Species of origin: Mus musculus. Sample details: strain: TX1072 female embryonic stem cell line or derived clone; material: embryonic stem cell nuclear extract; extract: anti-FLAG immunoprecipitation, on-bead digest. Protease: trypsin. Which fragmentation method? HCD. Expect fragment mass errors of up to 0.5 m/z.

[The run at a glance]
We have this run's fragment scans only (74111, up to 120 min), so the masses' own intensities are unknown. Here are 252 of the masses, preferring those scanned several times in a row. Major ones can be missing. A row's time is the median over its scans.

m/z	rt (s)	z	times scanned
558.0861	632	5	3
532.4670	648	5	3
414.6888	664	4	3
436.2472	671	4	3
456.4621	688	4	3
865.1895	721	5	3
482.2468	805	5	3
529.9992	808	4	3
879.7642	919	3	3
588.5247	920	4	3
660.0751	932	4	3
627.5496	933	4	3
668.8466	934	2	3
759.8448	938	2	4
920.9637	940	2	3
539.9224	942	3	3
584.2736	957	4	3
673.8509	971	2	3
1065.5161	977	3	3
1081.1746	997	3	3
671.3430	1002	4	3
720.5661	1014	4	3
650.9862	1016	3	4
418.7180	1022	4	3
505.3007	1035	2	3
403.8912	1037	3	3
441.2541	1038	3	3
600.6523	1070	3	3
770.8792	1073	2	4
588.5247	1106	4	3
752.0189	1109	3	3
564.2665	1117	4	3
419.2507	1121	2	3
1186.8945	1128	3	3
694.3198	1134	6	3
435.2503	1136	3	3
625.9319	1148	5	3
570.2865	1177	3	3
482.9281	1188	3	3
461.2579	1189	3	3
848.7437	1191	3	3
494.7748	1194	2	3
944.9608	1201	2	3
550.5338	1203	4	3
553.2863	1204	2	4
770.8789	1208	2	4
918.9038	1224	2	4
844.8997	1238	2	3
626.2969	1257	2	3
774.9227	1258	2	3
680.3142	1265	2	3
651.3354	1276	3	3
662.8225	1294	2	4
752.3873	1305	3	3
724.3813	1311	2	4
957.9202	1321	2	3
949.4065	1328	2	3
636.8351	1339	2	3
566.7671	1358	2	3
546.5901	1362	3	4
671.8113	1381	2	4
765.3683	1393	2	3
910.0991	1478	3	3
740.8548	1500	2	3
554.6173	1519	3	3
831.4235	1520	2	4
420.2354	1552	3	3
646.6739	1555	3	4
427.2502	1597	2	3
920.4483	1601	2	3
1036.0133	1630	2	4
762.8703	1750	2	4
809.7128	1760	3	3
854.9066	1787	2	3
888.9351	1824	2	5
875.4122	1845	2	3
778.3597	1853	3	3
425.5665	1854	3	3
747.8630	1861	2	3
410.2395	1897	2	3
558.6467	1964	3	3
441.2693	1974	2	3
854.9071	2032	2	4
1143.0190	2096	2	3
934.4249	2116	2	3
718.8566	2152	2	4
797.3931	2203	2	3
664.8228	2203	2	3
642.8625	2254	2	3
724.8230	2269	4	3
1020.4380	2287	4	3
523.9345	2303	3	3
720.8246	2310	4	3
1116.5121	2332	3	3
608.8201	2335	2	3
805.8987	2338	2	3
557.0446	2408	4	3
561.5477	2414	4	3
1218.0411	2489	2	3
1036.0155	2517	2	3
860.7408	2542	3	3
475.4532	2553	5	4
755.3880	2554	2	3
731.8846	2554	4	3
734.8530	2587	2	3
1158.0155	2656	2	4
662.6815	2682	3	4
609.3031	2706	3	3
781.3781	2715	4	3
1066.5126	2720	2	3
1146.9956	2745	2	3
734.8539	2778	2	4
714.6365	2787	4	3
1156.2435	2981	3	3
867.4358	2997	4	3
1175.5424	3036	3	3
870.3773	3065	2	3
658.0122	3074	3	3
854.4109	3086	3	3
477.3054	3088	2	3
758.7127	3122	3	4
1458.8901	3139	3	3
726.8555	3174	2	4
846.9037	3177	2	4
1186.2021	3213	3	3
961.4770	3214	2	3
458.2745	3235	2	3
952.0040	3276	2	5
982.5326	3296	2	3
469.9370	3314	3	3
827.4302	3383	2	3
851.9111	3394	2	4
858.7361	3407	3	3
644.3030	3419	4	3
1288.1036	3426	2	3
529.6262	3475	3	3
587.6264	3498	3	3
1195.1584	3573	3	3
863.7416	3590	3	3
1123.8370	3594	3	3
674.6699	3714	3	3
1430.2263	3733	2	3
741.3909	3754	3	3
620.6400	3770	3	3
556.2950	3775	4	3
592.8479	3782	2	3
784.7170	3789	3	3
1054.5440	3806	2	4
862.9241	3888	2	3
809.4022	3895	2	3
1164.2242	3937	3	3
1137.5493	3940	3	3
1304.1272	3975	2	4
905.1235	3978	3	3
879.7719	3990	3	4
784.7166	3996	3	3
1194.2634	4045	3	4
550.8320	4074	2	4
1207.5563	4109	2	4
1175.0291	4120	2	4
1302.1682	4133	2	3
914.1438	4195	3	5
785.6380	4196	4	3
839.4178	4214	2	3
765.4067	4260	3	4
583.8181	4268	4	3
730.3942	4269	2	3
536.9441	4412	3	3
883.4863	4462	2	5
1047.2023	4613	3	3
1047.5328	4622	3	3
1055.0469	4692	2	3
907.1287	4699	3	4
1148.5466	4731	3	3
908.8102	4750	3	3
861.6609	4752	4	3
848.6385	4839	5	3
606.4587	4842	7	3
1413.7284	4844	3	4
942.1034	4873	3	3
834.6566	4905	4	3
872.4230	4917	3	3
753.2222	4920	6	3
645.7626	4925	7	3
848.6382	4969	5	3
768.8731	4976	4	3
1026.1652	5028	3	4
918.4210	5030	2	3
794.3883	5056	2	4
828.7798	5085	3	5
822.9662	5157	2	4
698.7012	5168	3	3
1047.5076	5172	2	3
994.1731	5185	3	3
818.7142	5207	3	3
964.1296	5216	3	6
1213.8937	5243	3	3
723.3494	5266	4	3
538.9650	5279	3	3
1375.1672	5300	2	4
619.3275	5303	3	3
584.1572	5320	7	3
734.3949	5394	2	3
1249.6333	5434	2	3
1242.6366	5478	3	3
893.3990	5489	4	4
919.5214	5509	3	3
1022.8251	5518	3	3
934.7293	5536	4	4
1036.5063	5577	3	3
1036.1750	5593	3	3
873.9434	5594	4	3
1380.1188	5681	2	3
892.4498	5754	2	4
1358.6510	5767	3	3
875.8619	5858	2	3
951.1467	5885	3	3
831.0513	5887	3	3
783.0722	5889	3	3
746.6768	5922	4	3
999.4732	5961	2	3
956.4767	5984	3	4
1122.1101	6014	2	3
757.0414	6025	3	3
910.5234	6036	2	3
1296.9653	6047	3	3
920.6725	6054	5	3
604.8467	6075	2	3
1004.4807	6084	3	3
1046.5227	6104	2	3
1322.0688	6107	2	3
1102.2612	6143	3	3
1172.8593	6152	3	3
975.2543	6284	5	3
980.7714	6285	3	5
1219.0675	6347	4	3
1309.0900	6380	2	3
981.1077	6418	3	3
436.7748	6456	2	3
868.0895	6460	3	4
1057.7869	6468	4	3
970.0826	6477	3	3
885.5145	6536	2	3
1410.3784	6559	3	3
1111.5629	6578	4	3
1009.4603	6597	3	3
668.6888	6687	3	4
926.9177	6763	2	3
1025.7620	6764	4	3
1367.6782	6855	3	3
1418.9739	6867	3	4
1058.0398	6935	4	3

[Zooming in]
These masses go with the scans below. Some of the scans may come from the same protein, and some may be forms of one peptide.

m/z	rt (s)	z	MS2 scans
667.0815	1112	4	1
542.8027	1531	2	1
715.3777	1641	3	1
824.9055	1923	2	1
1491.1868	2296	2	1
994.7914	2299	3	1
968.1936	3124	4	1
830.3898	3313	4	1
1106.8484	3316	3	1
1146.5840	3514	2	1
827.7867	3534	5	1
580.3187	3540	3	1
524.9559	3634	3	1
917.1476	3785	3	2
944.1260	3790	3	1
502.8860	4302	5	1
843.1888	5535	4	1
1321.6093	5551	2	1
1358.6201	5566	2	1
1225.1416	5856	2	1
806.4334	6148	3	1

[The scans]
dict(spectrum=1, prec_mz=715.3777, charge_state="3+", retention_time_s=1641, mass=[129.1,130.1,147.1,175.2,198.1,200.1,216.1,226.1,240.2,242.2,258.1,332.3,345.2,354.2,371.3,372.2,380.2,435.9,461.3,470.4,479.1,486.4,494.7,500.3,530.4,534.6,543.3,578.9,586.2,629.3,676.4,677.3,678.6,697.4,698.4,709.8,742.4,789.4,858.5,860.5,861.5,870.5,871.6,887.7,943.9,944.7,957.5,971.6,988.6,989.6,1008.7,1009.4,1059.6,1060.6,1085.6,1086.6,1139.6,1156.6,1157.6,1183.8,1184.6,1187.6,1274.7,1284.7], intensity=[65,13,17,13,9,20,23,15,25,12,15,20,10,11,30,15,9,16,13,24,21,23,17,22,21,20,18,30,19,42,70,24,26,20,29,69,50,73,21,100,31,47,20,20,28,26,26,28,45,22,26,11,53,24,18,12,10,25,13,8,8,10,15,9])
Peptide call: KIM[Dioxidation]PEAGTAGAQRLEPSTVR
Est. probability: 0.90
Competing matches: none in contention
From: Liprin-alpha 4 (Ppfia4, B8QI36)
Assigned peaks: 860.5: b8 | 709.8: precursor-H2O³⁺ | 1059.6: b11 | 742.4: b7-NH3 | 870.5: y17²⁺ | 988.6: b10 | 861.5: b8 iso1 | 578.9: y10²⁺ | 957.5: y8 | 1008.7: y19²⁺ | 1156.6: y10 | 1060.6: b11 iso1 | 989.6: b10 iso1 | 530.4: b11²⁺ | 1085.6: y9 | 494.7: b10²⁺ | 1157.6: y10 iso1 | 175.2: y1 | 242.2: b2 | 1086.6: y9 iso1 | 1187.6: b12 | 1284.7: y12

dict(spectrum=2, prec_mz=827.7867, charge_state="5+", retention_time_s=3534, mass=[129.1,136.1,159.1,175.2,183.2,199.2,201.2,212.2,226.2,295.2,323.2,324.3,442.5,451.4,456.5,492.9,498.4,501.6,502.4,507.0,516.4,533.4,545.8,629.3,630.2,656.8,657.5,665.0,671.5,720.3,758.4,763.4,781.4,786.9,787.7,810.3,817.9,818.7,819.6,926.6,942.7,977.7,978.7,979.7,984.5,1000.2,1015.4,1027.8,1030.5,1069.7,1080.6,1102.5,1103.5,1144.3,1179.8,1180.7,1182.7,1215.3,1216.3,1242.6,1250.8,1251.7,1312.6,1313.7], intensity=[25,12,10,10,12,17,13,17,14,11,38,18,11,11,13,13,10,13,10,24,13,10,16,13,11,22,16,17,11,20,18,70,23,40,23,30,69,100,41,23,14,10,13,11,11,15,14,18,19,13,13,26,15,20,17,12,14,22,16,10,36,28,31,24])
Peptide call: HWKDNTFTPFLNEHDFQEAAAPPQPLSEQSSADNHK picked at isotope +1
Est. probability: 0.75
Competing matches: HWKDNTFTPFLN[Deamidated]EHDFQEAAAPPQPLSEQSSADNHK (prob. 0.05)
From: Coiled-coil domain-containing protein 160 (Ccdc160, Q3UYG1)
Assigned peaks (top candidate): 763.4: b18³⁺ | 817.9: y15²⁺ | 786.9: b19³⁺ | 1250.8: b21²⁺ | 1312.6: y12 | 1102.5: y10 | 129.1: y1-H2O | 1313.7: y12 iso1 | 1215.3: b20²⁺ | 1144.3: b18²⁺ | 1030.5: b8 | 758.4: y7 | 1179.8: b19²⁺ | 1103.5: y10 iso1 | 1015.4: y9 or b16²⁺ | 671.5: y6 | 159.1: imm W

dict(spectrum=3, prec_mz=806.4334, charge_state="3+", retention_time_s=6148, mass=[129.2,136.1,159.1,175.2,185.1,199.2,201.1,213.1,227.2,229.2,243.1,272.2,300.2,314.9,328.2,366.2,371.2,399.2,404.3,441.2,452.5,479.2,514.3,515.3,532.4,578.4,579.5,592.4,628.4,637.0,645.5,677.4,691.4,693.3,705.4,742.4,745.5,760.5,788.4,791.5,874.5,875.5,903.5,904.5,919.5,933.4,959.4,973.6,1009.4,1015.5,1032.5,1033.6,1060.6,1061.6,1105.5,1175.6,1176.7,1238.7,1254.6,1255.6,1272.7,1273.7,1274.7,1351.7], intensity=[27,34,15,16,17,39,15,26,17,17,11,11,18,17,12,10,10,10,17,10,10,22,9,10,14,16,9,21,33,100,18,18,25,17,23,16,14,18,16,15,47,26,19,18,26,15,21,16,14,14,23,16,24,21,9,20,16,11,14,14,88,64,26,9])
Peptide call: LISDYIVVEIPDSVNDLQGTVK
Est. probability: 0.99
Competing matches: none in contention
From: Germinal-center associated nuclear protein (Mcm3ap, Q9WUU9)
Assigned peaks: 637.0: y12²⁺ | 1272.7: y12 | 1273.7: y12 iso1 | 874.5: y8 | 199.2: a2 | 136.1: imm Y | 129.2: y1-H2O | 875.5: y8 iso1 | 1060.6: y10 | 705.4: b6 | 1032.5: b9 | 592.4: b5 | 1061.6: y10 iso1 | 1175.6: y11 | 903.5: b8 | 760.5: y7 | 677.4: a6 | 645.5: y6 | 229.2: y2-NH3 | 404.3: y4 | 693.3: y13²⁺ | 227.2: b2 | 973.6: y9 | 1033.6: b9 iso1 | 742.4: y7-H2O | 1176.7: y11 iso1 | 1255.6: y12-NH3 | 532.4: y5 | 515.3: y5-NH3 | 514.3: y5-H2O

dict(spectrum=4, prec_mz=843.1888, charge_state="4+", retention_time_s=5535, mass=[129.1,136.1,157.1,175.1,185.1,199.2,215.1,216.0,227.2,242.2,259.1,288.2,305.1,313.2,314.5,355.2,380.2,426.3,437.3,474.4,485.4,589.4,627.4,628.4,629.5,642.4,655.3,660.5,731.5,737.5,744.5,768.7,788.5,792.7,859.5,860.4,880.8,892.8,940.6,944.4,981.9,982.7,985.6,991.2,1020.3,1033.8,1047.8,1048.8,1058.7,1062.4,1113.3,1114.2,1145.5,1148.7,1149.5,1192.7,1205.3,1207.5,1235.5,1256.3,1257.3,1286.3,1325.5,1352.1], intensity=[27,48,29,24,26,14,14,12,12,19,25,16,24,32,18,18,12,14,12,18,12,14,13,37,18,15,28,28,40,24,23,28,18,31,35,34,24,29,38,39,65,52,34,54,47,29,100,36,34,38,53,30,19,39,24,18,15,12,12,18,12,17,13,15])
Peptide call: ALQLLQMYYEGKFPCLEEKVLETPQEIR picked at isotope +1
Est. probability: 0.90
Competing matches: none in contention
From: RNA cytidine acetyltransferase (Nat10, Q8K224)
Assigned peaks: 981.9: y24³⁺ | 136.1: imm Y | 944.4: y23³⁺ | 1062.4: y26³⁺ | 1058.7: y18²⁺ | 985.6: y8 | 313.2: b3 | 792.7: y13²⁺ | 892.8: y15²⁺ | 185.1: b2 | 175.1: y1 | 1192.7: b20²⁺ | 1286.3: y21²⁺ | 288.2: y2 | 642.4: y5 | 1352.1: y22²⁺ | 426.3: b4 | 1235.5: b10-H2O

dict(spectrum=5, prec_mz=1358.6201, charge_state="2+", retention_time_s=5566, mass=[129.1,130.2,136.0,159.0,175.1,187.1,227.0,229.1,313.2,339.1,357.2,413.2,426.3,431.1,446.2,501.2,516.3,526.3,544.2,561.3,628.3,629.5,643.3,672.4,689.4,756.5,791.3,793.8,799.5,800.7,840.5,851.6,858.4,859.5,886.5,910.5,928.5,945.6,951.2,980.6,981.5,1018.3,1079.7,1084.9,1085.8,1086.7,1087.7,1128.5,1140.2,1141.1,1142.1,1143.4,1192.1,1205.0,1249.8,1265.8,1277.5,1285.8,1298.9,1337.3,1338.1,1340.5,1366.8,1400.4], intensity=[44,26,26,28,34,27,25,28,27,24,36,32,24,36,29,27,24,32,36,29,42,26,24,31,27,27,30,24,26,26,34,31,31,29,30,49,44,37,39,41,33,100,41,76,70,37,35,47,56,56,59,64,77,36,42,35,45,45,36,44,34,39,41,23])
Peptide call: no peptide assigned

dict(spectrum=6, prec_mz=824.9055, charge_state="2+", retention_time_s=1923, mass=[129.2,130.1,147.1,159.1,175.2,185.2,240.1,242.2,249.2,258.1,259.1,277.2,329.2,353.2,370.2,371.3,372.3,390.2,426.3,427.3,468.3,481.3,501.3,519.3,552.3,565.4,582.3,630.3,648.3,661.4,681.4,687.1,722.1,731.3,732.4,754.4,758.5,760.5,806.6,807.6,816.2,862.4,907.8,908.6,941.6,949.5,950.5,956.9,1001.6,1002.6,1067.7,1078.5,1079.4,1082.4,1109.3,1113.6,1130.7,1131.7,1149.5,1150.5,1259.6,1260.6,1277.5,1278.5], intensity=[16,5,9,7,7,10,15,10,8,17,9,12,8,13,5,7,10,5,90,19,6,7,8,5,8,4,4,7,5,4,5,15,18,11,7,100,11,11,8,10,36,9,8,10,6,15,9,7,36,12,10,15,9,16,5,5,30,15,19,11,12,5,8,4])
Peptide call: EFLEEPDKLQEGSK
Est. probability: 0.99
Competing matches: none in contention
From: ORC ubiquitin ligase 1 (Obi1, Q8K2Y0)
Assigned peaks: 816.2: precursor-H2O²⁺ | 1001.6: y9 | 1130.7: y10 | 129.2: y1-H2O | 1131.7: y10 iso1 | 687.1: y12²⁺ | 1259.6: y11 | 277.2: b2 | 1002.6: y9 iso1 | 760.5: y13²⁺ | 372.3: b3-H2O | 147.1: y1 | 249.2: a2 | 501.3: b4-H2O or y9²⁺ | 630.3: b5-H2O | 519.3: b4 | 390.2: b3 | 1260.6: y11 iso1 | 1113.6: y10-NH3 | 648.3: b5 | 661.4: y6

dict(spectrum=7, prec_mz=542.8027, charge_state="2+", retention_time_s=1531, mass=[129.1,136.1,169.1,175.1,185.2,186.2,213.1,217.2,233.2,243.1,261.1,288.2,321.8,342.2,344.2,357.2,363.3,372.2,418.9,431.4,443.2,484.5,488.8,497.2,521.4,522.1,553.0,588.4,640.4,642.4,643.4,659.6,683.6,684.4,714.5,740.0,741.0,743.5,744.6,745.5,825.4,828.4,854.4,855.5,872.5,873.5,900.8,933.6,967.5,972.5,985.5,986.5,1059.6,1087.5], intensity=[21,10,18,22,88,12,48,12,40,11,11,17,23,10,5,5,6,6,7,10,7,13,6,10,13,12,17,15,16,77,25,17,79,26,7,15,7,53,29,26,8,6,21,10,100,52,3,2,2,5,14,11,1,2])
Peptide call: VLETPQEIR
Est. probability: 0.99
Competing matches: none in contention
From: RNA cytidine acetyltransferase (Nat10, Q8K224)
Assigned peaks: 872.5: y7 | 185.2: a2 | 642.4: y5 | 743.5: y6 | 873.5: y7 iso1 | 213.1: b2 | 744.6: y6 iso1 | 643.4: y5 iso1 | 321.8: y5²⁺ | 175.1: y1 | 854.4: y7-H2O | 288.2: y2 | 640.4: a6 | 985.5: y8 | 342.2: b3 | 443.2: b4 | 372.2: y6²⁺ | 363.3: y6-H2O²⁺ | 967.5: y8-H2O

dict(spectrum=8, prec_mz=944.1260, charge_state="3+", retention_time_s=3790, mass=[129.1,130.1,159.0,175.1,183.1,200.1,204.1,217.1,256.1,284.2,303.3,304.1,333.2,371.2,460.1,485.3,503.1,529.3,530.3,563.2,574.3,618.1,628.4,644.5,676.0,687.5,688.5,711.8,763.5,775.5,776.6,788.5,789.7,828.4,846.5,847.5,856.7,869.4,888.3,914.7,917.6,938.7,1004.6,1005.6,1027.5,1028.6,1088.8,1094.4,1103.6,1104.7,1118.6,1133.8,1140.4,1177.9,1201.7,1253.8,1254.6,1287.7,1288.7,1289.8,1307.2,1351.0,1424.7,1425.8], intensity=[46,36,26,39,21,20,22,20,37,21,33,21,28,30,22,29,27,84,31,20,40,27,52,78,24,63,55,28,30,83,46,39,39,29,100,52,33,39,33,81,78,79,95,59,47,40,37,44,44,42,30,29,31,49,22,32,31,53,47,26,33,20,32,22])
Peptide call: MSSEMQSLHSPLQSPWSAAFVPEKR
Est. probability: 0.99
Competing matches: none in contention
From: a variant or close relative of ORC ubiquitin ligase 1 (Obi1, Q8K2Y0)
Assigned peaks: 846.5: y7 | 1004.6: y9 | 529.3: y4 | 775.5: y6 | 917.6: y8 | 644.5: y11²⁺ | 1005.6: y9 iso1 | 1287.7: y11 | 628.4: y5 | 847.5: y7 iso1 | 1288.7: y11 iso1 | 776.6: y6 iso1 | 175.1: y1 | 303.3: y2 | 530.3: y4 iso1 | 1118.6: b10 | 763.5: b14-H2O²⁺ | 503.1: y9²⁺ | 159.0: imm W | 217.1: y3²⁺

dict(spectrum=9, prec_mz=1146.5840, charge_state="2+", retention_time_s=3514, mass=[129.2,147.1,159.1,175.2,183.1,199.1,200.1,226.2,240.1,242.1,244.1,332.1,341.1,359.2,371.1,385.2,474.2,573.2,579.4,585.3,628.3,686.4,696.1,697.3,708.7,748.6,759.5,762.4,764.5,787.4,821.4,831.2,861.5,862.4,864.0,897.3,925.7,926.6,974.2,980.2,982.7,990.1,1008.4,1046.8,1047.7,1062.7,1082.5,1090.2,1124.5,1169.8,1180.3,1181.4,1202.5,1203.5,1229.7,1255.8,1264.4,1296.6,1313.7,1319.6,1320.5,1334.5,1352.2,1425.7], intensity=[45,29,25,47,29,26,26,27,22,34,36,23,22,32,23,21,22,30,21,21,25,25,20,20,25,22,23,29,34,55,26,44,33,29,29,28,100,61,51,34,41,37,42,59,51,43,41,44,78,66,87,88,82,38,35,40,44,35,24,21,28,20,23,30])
Peptide call: LQEVDSLWKEFETPEKANK picked at isotope +1
Est. probability: 0.90
Competing matches: none in contention
From: Nucleolar protein 58 (Nop58, Q6DFW4)
Assigned peaks: 787.4: y7 | 129.2: y1-H2O | 242.1: b2 | 147.1: y1 | 1320.5: y11 | 159.1: imm W | 686.4: y6 | 332.1: y3 | 371.1: b3 | 585.3: b5

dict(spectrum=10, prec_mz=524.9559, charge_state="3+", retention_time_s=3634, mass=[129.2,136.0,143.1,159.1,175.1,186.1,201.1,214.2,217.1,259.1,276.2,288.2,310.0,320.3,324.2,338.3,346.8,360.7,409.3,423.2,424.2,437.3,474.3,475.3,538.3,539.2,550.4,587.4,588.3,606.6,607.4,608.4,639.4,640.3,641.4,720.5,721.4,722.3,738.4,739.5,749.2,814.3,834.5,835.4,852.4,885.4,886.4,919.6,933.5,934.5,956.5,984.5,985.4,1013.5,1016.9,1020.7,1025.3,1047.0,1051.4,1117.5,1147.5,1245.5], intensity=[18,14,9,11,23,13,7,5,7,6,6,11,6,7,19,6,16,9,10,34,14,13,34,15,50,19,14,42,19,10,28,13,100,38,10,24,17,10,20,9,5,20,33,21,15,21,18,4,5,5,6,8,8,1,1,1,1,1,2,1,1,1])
Peptide call: VSHLLGINVTDFTR picked at isotope +1
Est. probability: 0.90
Competing matches: none in contention
From: Myosin-9 (Myh9, Q8VDD5)
Assigned peaks: 639.4: y5 | 538.3: y4 | 640.3: y5 iso1 | 474.3: y8-H2O²⁺ | 423.2: y3 | 834.5: b8 | 607.4: b6 | 720.5: b7 | 175.1: y1 | 835.4: b8 iso1 | 738.4: y6 | 539.2: y4 iso1 | 324.2: b3 | 852.4: y7 | 550.4: b5 | 437.3: b4 | 608.4: b6 iso1 | 159.1: a2 | 360.7: b7²⁺ | 739.5: y6 iso1 | 320.3: y5²⁺ | 276.2: y2 | 259.1: y2-NH3 | 933.5: b9

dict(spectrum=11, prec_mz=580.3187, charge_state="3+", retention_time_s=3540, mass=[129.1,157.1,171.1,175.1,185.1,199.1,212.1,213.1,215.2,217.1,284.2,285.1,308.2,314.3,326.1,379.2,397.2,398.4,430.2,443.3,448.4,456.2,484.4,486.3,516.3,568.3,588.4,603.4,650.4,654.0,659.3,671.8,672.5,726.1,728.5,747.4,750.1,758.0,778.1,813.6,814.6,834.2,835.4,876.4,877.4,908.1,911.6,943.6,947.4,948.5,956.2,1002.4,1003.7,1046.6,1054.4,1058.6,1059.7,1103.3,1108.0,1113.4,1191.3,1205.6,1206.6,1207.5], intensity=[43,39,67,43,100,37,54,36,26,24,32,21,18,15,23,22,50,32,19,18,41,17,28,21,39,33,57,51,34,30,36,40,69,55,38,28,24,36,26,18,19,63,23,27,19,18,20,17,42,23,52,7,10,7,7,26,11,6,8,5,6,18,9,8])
Peptide call: LAVIHFFDHASAALAR
Est. probability: 0.99
Competing matches: none in contention
From: Germinal-center associated nuclear protein (Mcm3ap, Q9WUU9)
Assigned peaks: 185.1: b2 | 588.4: y6 | 603.4: y11²⁺ | 397.2: b4 | 175.1: y1 | 448.4: y12³⁺ | 671.8: y12²⁺ | 516.3: b5-H2O | 157.1: a2 or y1-H2O | 728.5: y13²⁺ | 659.3: y7 | 284.2: b3 | 747.4: b14²⁺ | 778.1: y14²⁺ | 1058.6: y10 | 486.3: y13³⁺ | 911.6: y9 | 430.2: y4 | 813.6: y15²⁺ | 1205.6: y11 | 456.2: y9²⁺ | 943.6: b8 | 1059.7: y10 iso1 | 1206.6: y11 iso1

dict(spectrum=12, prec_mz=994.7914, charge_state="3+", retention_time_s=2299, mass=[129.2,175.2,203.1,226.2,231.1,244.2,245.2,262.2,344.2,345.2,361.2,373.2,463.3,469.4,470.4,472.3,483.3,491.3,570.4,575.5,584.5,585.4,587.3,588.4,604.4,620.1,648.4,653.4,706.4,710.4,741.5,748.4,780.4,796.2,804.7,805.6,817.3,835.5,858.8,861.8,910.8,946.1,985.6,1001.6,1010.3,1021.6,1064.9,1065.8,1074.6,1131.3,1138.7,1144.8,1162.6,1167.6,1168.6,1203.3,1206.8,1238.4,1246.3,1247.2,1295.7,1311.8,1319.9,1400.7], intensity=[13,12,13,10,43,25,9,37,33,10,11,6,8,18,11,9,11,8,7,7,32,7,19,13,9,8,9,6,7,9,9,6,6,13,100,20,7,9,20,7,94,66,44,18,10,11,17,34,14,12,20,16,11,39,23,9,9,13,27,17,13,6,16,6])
Peptide call: TELFSQEQQAPDPSQGAPNTNHNLDSR picked at isotope +1
Est. probability: 0.80
Competing matches: TELFSQEQQAPDPSQ[Deamidated]GAPNTNHNLDSR (prob. 0.05)
From: Death-inducer obliterator 1 (Dido1, Q8C9B9)
Assigned peaks (top candidate): 804.7: y15²⁺ | 910.8: y17²⁺ | 946.1: y18²⁺ | 231.1: b2 | 1167.6: y10 | 262.2: y2 | 344.2: b3 | 584.5: y10²⁺ | 1246.3: y23²⁺ | 244.2: y2-H2O | 1168.6: y10 iso1 | 1138.7: y21²⁺ | 587.3: y5-NH3 | 1319.9: y24²⁺ | 1238.4: y11 | 1295.7: y12 | 203.1: a2 | 175.2: y1 | 1162.6: b10 | 1010.3: y19²⁺ | 604.4: y5 | 648.4: y12²⁺ | 472.3: y4-H2O | 835.5: b7 | 741.5: y6 | 463.3: a4 | 620.1: y11²⁺ | 491.3: b4 | 817.3: b7-H2O | 706.4: b6 | 861.8: y16²⁺

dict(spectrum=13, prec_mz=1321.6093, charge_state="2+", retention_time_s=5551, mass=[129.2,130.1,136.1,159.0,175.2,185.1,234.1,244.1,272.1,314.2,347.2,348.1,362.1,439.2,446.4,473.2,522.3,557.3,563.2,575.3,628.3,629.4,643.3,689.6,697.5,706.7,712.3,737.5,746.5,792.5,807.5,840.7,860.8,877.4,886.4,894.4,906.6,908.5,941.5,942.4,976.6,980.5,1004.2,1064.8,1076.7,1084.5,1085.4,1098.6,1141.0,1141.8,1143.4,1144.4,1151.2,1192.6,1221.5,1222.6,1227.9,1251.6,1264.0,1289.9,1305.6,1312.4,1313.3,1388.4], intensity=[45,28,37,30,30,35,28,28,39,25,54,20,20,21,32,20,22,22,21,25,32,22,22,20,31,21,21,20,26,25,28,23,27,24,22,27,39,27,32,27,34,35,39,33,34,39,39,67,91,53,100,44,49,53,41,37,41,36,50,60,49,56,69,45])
Peptide call: DMDLSQYVIRGDDEEWNEVLSK picked at isotope +1
Est. probability: 0.90
Competing matches: none in contention
From: RNA cytidine acetyltransferase (Nat10, Q8K224)
Assigned peaks: 1141.0: y19²⁺ | 1098.6: b18²⁺ | 1312.4: precursor-H2O²⁺ | 347.2: y3 | 1221.5: b10 | 1004.2: y8 | 1222.6: b10 iso1 | 136.1: imm Y | 976.6: y16²⁺ | 446.4: y4 | 697.5: b12²⁺ | 159.0: imm W | 234.1: y2 | 575.3: y5 | 557.3: y5-H2O | 689.6: y6 | 362.1: b3

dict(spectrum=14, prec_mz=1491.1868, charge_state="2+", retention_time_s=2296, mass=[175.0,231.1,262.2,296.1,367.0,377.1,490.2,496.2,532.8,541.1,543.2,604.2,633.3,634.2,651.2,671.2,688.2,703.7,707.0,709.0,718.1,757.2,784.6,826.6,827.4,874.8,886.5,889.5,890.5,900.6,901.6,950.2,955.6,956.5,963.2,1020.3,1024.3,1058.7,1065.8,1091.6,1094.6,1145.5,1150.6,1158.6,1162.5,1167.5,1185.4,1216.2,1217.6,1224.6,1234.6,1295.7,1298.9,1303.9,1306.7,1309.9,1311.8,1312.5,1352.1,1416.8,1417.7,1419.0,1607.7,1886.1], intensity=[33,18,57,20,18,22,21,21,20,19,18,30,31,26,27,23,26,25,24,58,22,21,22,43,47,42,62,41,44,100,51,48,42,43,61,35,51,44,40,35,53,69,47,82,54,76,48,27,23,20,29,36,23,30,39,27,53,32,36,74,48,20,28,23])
Peptide call: TELFSQEQQAPDPSQGAPNTNHNLDSR
Est. probability: 0.99
Competing matches: none in contention
From: Death-inducer obliterator 1 (Dido1, Q8C9B9)
Assigned peaks: 1167.5: y10 | 1145.5: b10-NH3 | 262.2: y2 | 1162.5: b10 | 956.5: y8 | 1295.7: y12 | 1091.6: b9 | 175.0: y1 | 604.2: y5 | 1607.7: y15 | 688.2: b6-H2O | 377.1: y3 | 490.2: y4 | 231.1: b2

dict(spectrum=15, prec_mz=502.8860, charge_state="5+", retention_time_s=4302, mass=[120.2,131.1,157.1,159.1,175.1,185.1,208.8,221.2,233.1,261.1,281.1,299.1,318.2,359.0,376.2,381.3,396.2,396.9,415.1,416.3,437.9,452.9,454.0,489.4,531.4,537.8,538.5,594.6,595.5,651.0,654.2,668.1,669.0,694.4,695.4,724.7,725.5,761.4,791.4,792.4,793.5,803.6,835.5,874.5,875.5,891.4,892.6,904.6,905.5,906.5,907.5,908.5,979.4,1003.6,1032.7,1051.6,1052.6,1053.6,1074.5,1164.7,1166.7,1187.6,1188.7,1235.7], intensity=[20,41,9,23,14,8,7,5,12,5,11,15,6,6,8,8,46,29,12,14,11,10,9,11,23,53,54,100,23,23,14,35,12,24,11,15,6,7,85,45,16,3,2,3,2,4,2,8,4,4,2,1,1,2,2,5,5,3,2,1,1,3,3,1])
Peptide call: SALPALGREHLEALFLPYDLKR picked at isotope +1
Est. probability: 0.99
Competing matches: none in contention
From: RNA cytidine acetyltransferase (Nat10, Q8K224)
Assigned peaks: 791.4: y6 | 396.2: y6²⁺ | 792.4: y6 iso1 | 131.1: a2 | 694.4: y5 | 159.1: b2 | 531.4: y4 | 120.2: imm F | 175.1: y1 | 416.3: y3 | 695.4: y5 iso1 | 452.9: y7²⁺ | 157.1: y1-H2O | 185.1: b4²⁺ | 904.6: y7 | 208.8: y3²⁺ | 1051.6: y8 | 905.5: y7 iso1 | 803.6: b15²⁺ | 1164.7: y9 | 1235.7: y10

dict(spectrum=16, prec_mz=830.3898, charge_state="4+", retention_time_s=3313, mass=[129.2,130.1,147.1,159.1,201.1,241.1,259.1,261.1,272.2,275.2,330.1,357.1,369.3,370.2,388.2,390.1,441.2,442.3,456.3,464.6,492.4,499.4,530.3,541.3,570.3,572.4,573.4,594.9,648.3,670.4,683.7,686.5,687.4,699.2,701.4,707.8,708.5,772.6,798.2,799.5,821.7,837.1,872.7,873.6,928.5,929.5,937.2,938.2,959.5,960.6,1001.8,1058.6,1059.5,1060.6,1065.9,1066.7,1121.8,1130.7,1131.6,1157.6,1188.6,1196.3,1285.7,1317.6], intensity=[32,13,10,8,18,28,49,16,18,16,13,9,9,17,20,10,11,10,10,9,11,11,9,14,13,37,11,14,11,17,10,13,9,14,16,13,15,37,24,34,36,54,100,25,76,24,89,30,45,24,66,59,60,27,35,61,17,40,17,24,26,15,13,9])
Peptide call: IKAEVEEEMEEEEAEEEQVVEEEPTVKK
Est. probability: 0.99
Competing matches: none in contention
From: Nucleolar protein 58 (Nop58, Q6DFW4)
Assigned peaks: 872.7: y15²⁺ | 937.2: y16²⁺ | 928.5: b8 | 1001.8: y17²⁺ | 1059.5: b9 | 1058.6: y9 | 837.1: y14²⁺ | 959.5: y8 | 1130.7: y19²⁺ | 572.4: y5 | 772.6: y13²⁺ | 1065.9: y18²⁺ | 799.5: b7 | 129.2: y1-H2O | 1060.6: b9 iso1 | 1188.6: b10 | 1157.6: y10 | 929.5: b8 iso1 | 960.6: y8 iso1 | 670.4: b6 | 275.2: y2 | 701.4: y6 | 1196.3: y20²⁺ | 594.9: b10²⁺ | 541.3: b5 | 1285.7: y11 | 573.4: y5 iso1 | 147.1: y1 | 1317.6: b11

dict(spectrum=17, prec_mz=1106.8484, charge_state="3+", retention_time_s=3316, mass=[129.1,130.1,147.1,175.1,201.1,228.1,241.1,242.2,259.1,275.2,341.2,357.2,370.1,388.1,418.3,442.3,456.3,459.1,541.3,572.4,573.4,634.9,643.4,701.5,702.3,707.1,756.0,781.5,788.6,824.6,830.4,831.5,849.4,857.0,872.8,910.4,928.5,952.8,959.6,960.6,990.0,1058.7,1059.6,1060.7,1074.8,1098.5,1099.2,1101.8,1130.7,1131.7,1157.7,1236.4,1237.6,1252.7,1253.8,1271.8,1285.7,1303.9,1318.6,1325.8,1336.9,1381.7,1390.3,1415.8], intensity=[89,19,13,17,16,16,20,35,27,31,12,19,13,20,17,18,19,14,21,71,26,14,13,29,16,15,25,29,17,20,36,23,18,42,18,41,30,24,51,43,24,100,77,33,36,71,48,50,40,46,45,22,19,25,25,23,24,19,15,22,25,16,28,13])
The same neutral mass as scan 16, at another charge and at about the same time. The peaks in common include that scan's y5, y6, y8, y9, y10, y11, y15²⁺ and y19²⁺.
Peptide call: IKAEVEEEMEEEEAEEEQVVEEEPTVKK
Est. probability: 0.99
Competing matches: none in contention
From: Nucleolar protein 58 (Nop58, Q6DFW4)
Assigned peaks: 1058.7: y9 | 129.1: y1-H2O | 572.4: y5 | 959.6: y8 | 1157.7: y10 | 910.4: b8-H2O | 1130.7: y19²⁺ | 830.4: y7 | 242.2: b2 | 275.2: y2 | 928.5: b8 | 701.5: y6 | 781.5: b7-H2O | 573.4: y5 iso1 | 1285.7: y11 | 952.8: b16²⁺ | 831.5: y7 iso1 | 541.3: b5 | 872.8: y15²⁺ | 442.3: b4 | 788.6: b13²⁺ | 702.3: y6 iso1 | 643.4: y11²⁺ | 147.1: y1

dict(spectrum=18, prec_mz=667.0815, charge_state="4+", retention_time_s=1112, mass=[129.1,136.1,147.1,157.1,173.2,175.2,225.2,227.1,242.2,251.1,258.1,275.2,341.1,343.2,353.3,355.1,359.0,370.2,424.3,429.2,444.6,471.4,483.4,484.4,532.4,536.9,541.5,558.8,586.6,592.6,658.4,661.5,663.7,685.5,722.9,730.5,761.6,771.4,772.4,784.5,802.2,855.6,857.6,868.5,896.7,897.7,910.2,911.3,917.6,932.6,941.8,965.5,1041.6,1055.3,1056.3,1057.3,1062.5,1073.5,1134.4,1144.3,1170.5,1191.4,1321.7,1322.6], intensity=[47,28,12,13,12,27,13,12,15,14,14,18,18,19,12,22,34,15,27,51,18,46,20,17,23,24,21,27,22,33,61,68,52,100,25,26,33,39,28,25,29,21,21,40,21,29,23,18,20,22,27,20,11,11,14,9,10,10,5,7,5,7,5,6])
Peptide call: HIKEEPLSEEEPCTSTAVPSPEKK
Est. probability: 0.90
Competing matches: none in contention
From: Nucleolar protein 58 (Nop58, Q6DFW4)
Assigned peaks: 685.5: y6 | 661.5: b11²⁺ | 129.1: y1-H2O | 761.6: b13²⁺ | 802.2: y15²⁺ | 424.3: b7²⁺ | 941.8: b17²⁺ | 784.5: y7 | 532.4: b9²⁺ | 910.2: y17²⁺ | 932.6: b17-H2O²⁺ | 855.6: y8 or b15²⁺ | 857.6: y16-H2O²⁺ | 343.2: y6²⁺ | 275.2: y2 | 251.1: b2 | 147.1: y1 | 1144.3: y21²⁺ | 1321.7: b11

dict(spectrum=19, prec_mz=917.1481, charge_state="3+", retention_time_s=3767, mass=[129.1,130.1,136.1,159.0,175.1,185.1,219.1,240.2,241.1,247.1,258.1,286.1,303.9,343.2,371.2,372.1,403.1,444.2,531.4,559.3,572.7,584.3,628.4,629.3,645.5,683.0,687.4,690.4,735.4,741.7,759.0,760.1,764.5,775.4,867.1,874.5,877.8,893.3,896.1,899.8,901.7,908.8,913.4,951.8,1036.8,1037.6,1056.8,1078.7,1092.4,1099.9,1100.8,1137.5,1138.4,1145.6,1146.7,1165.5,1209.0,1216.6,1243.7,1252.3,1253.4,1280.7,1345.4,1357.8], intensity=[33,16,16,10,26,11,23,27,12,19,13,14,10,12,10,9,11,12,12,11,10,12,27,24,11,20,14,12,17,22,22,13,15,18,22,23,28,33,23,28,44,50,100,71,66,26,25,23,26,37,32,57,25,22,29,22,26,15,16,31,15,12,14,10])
Peptide call: VFSSEQGLGESSALSQSIIAAKDTPVK
Est. probability: 0.99
Competing matches: none in contention
From: YLP motif-containing protein 1 (Ylpm1, Q9R0I7)
Assigned peaks: 951.8: y19²⁺ | 1036.8: y21²⁺ | 129.1: y1-H2O | 1252.3: y25²⁺ | 1209.0: y24²⁺ | 219.1: a2 | 1165.5: y23²⁺ | 247.1: b2 | 735.4: b7 | 687.4: y6 | 343.2: y3 | 444.2: y4 | 403.1: b4-H2O | 559.3: y5 | 1357.8: y13

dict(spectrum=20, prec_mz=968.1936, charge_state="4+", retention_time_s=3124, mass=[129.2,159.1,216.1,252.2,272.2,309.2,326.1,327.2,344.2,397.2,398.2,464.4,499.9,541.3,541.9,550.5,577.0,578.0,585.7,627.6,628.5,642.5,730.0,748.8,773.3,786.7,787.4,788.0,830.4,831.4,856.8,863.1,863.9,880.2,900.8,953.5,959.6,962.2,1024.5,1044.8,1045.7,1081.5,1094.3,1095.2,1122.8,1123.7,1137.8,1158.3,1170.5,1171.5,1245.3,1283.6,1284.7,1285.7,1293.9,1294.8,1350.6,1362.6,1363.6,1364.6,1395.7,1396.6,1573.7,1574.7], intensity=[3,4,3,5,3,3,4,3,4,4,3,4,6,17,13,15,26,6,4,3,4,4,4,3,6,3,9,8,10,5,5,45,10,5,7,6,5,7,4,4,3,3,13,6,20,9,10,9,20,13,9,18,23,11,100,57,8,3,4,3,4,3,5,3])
Peptide call: DRWDEAGPATALPSSAGPGQGHEADGQWATSEFREGK picked at isotope +1
Est. probability: 0.55
Competing matches: DRWDEAGPATALPSSAGPGQGHEADGQ[Deamidated]WATSEFREGK (prob. 0.15); DRWDEAGPATALPSSAGPGQ[Deamidated]GHEADGQWATSEFREGK (prob. 0.10)
From: Death-inducer obliterator 1 (Dido1, Q8C9B9)
Assigned peaks (top candidate): 1293.9: y25²⁺ | 863.1: y25³⁺ | 577.0: b11-H2O²⁺ | 1284.7: y25-H2O²⁺ | 1122.8: y21²⁺ | 1170.5: b11 | 1283.6: b12 | 541.3: b10-H2O²⁺ | 550.5: b10²⁺ | 1094.3: y20²⁺ | 1171.5: b11 iso1 | 830.4: b7 | 1158.3: y22²⁺ | 1245.3: y24²⁺ | 787.4: b24³⁺ | 953.5: y8 | 499.9: b9²⁺ | 773.3: b6 | 831.4: b7 iso1 | 464.4: b8²⁺ | 642.5: b12²⁺ | 1024.5: y9 | 159.1: imm W | 1363.6: b13-NH3 | 1395.7: y12 | 1081.5: b10-H2O | 272.2: b2 | 1396.6: y12 iso1 | 1362.6: b13-H2O | 129.2: y1-H2O | 1364.6: b13-NH3 iso1

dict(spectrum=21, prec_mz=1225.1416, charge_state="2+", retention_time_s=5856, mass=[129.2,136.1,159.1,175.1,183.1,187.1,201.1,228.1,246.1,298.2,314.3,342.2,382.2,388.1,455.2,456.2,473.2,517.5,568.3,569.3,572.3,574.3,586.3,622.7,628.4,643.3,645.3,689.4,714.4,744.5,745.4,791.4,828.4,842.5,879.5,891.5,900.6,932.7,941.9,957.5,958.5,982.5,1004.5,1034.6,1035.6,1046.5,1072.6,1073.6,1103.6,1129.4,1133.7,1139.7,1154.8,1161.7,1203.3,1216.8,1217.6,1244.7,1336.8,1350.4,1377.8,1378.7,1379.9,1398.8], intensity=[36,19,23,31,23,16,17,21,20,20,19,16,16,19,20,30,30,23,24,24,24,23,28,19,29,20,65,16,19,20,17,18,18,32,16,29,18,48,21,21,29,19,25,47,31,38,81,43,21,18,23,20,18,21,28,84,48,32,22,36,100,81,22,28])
Peptide call: SGTLNLKQDDPFELFVAATNIR
Est. probability: 0.99
Competing matches: none in contention
From: RNA cytidine acetyltransferase (Nat10, Q8K224)
Assigned peaks: 1377.8: y12 | 1072.6: b10 | 1378.7: y12 iso1 | 645.3: y6 | 932.7: y16²⁺ | 1073.6: b10 iso1 | 1046.5: y18²⁺ | 842.5: b8 | 175.1: y1 | 473.2: b5 | 456.2: b5-NH3 | 628.4: y6-NH3 | 891.5: y8 | 586.3: b6 | 1004.5: y9 | 568.3: b6-H2O | 1133.7: y10 | 574.3: y5 | 228.1: b3-H2O | 957.5: b9 | 246.1: b3 | 744.5: y7 | 455.2: b5-H2O | 714.4: b7 | 689.4: y12²⁺

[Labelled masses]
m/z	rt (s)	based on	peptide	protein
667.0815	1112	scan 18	HIKEEPLSEEEPCTSTAVPSPEKK	Nop58
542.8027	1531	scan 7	VLETPQEIR	Nat10
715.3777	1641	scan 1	KIM[Dioxidation]PEAGTAGAQRLEPSTVR	Ppfia4
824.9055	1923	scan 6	EFLEEPDKLQEGSK	Obi1
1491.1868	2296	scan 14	TELFSQEQQAPDPSQGAPNTNHNLDSR	Dido1
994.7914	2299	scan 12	TELFSQEQQAPDPSQGAPNTNHNLDSR picked at isotope +1 (modification uncertain)	Dido1
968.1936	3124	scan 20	DRWDEAGPATALPSSAGPGQGHEADGQWATSEFREGK picked at isotope +1 (modification uncertain)	Dido1
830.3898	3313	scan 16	IKAEVEEEMEEEEAEEEQVVEEEPTVKK	Nop58
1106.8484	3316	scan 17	IKAEVEEEMEEEEAEEEQVVEEEPTVKK	Nop58
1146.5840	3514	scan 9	LQEVDSLWKEFETPEKANK picked at isotope +1	Nop58
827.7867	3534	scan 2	HWKDNTFTPFLNEHDFQEAAAPPQPLSEQSSADNHK picked at isotope +1 (uncertain)	Ccdc160
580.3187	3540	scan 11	LAVIHFFDHASAALAR	Mcm3ap
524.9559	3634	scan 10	VSHLLGINVTDFTR picked at isotope +1	Myh9
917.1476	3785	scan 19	VFSSEQGLGESSALSQSIIAAKDTPVK	Ylpm1
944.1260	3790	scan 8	MSSEMQSLHSPLQSPWSAAFVPEKR	a variant or close relative of Obi1
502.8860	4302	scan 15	SALPALGREHLEALFLPYDLKR picked at isotope +1	Nat10
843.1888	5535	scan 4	ALQLLQMYYEGKFPCLEEKVLETPQEIR picked at isotope +1	Nat10
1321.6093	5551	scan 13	DMDLSQYVIRGDDEEWNEVLSK picked at isotope +1	Nat10
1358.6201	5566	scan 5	unassigned	-
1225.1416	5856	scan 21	SGTLNLKQDDPFELFVAATNIR	Nat10
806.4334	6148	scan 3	LISDYIVVEIPDSVNDLQGTVK	Mcm3ap

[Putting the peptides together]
- Scans 3 and 11: 2 peptides of Germinal-center associated nuclear protein (Mcm3ap, Q9WUU9). These scans cover residues 467-482 and 1520-1541 of its 1971 residues.
- Scans 4, 7, 13, 15 and 21: 5 peptides of RNA cytidine acetyltransferase (Nat10, Q8K224). These scans cover residues 82-103, 644-671, 803-824 and 957-978 of its 1024 residues.
- Scans 6 and 8: 2 peptides of ORC ubiquitin ligase 1 (Obi1, Q8K2Y0) or of its close relatives.
- Scans 9, 16, 17 and 18: 3 peptides of Nucleolar protein 58 (Nop58, Q6DFW4). These scans cover residues 22-40, 466-493 and 502-525 of its 536 residues.
- Scans 12, 14 and 20: 2 peptides of Death-inducer obliterator 1 (Dido1, Q8C9B9). These scans cover residues 1524-1550 and 2050-2086 of its 2256 residues.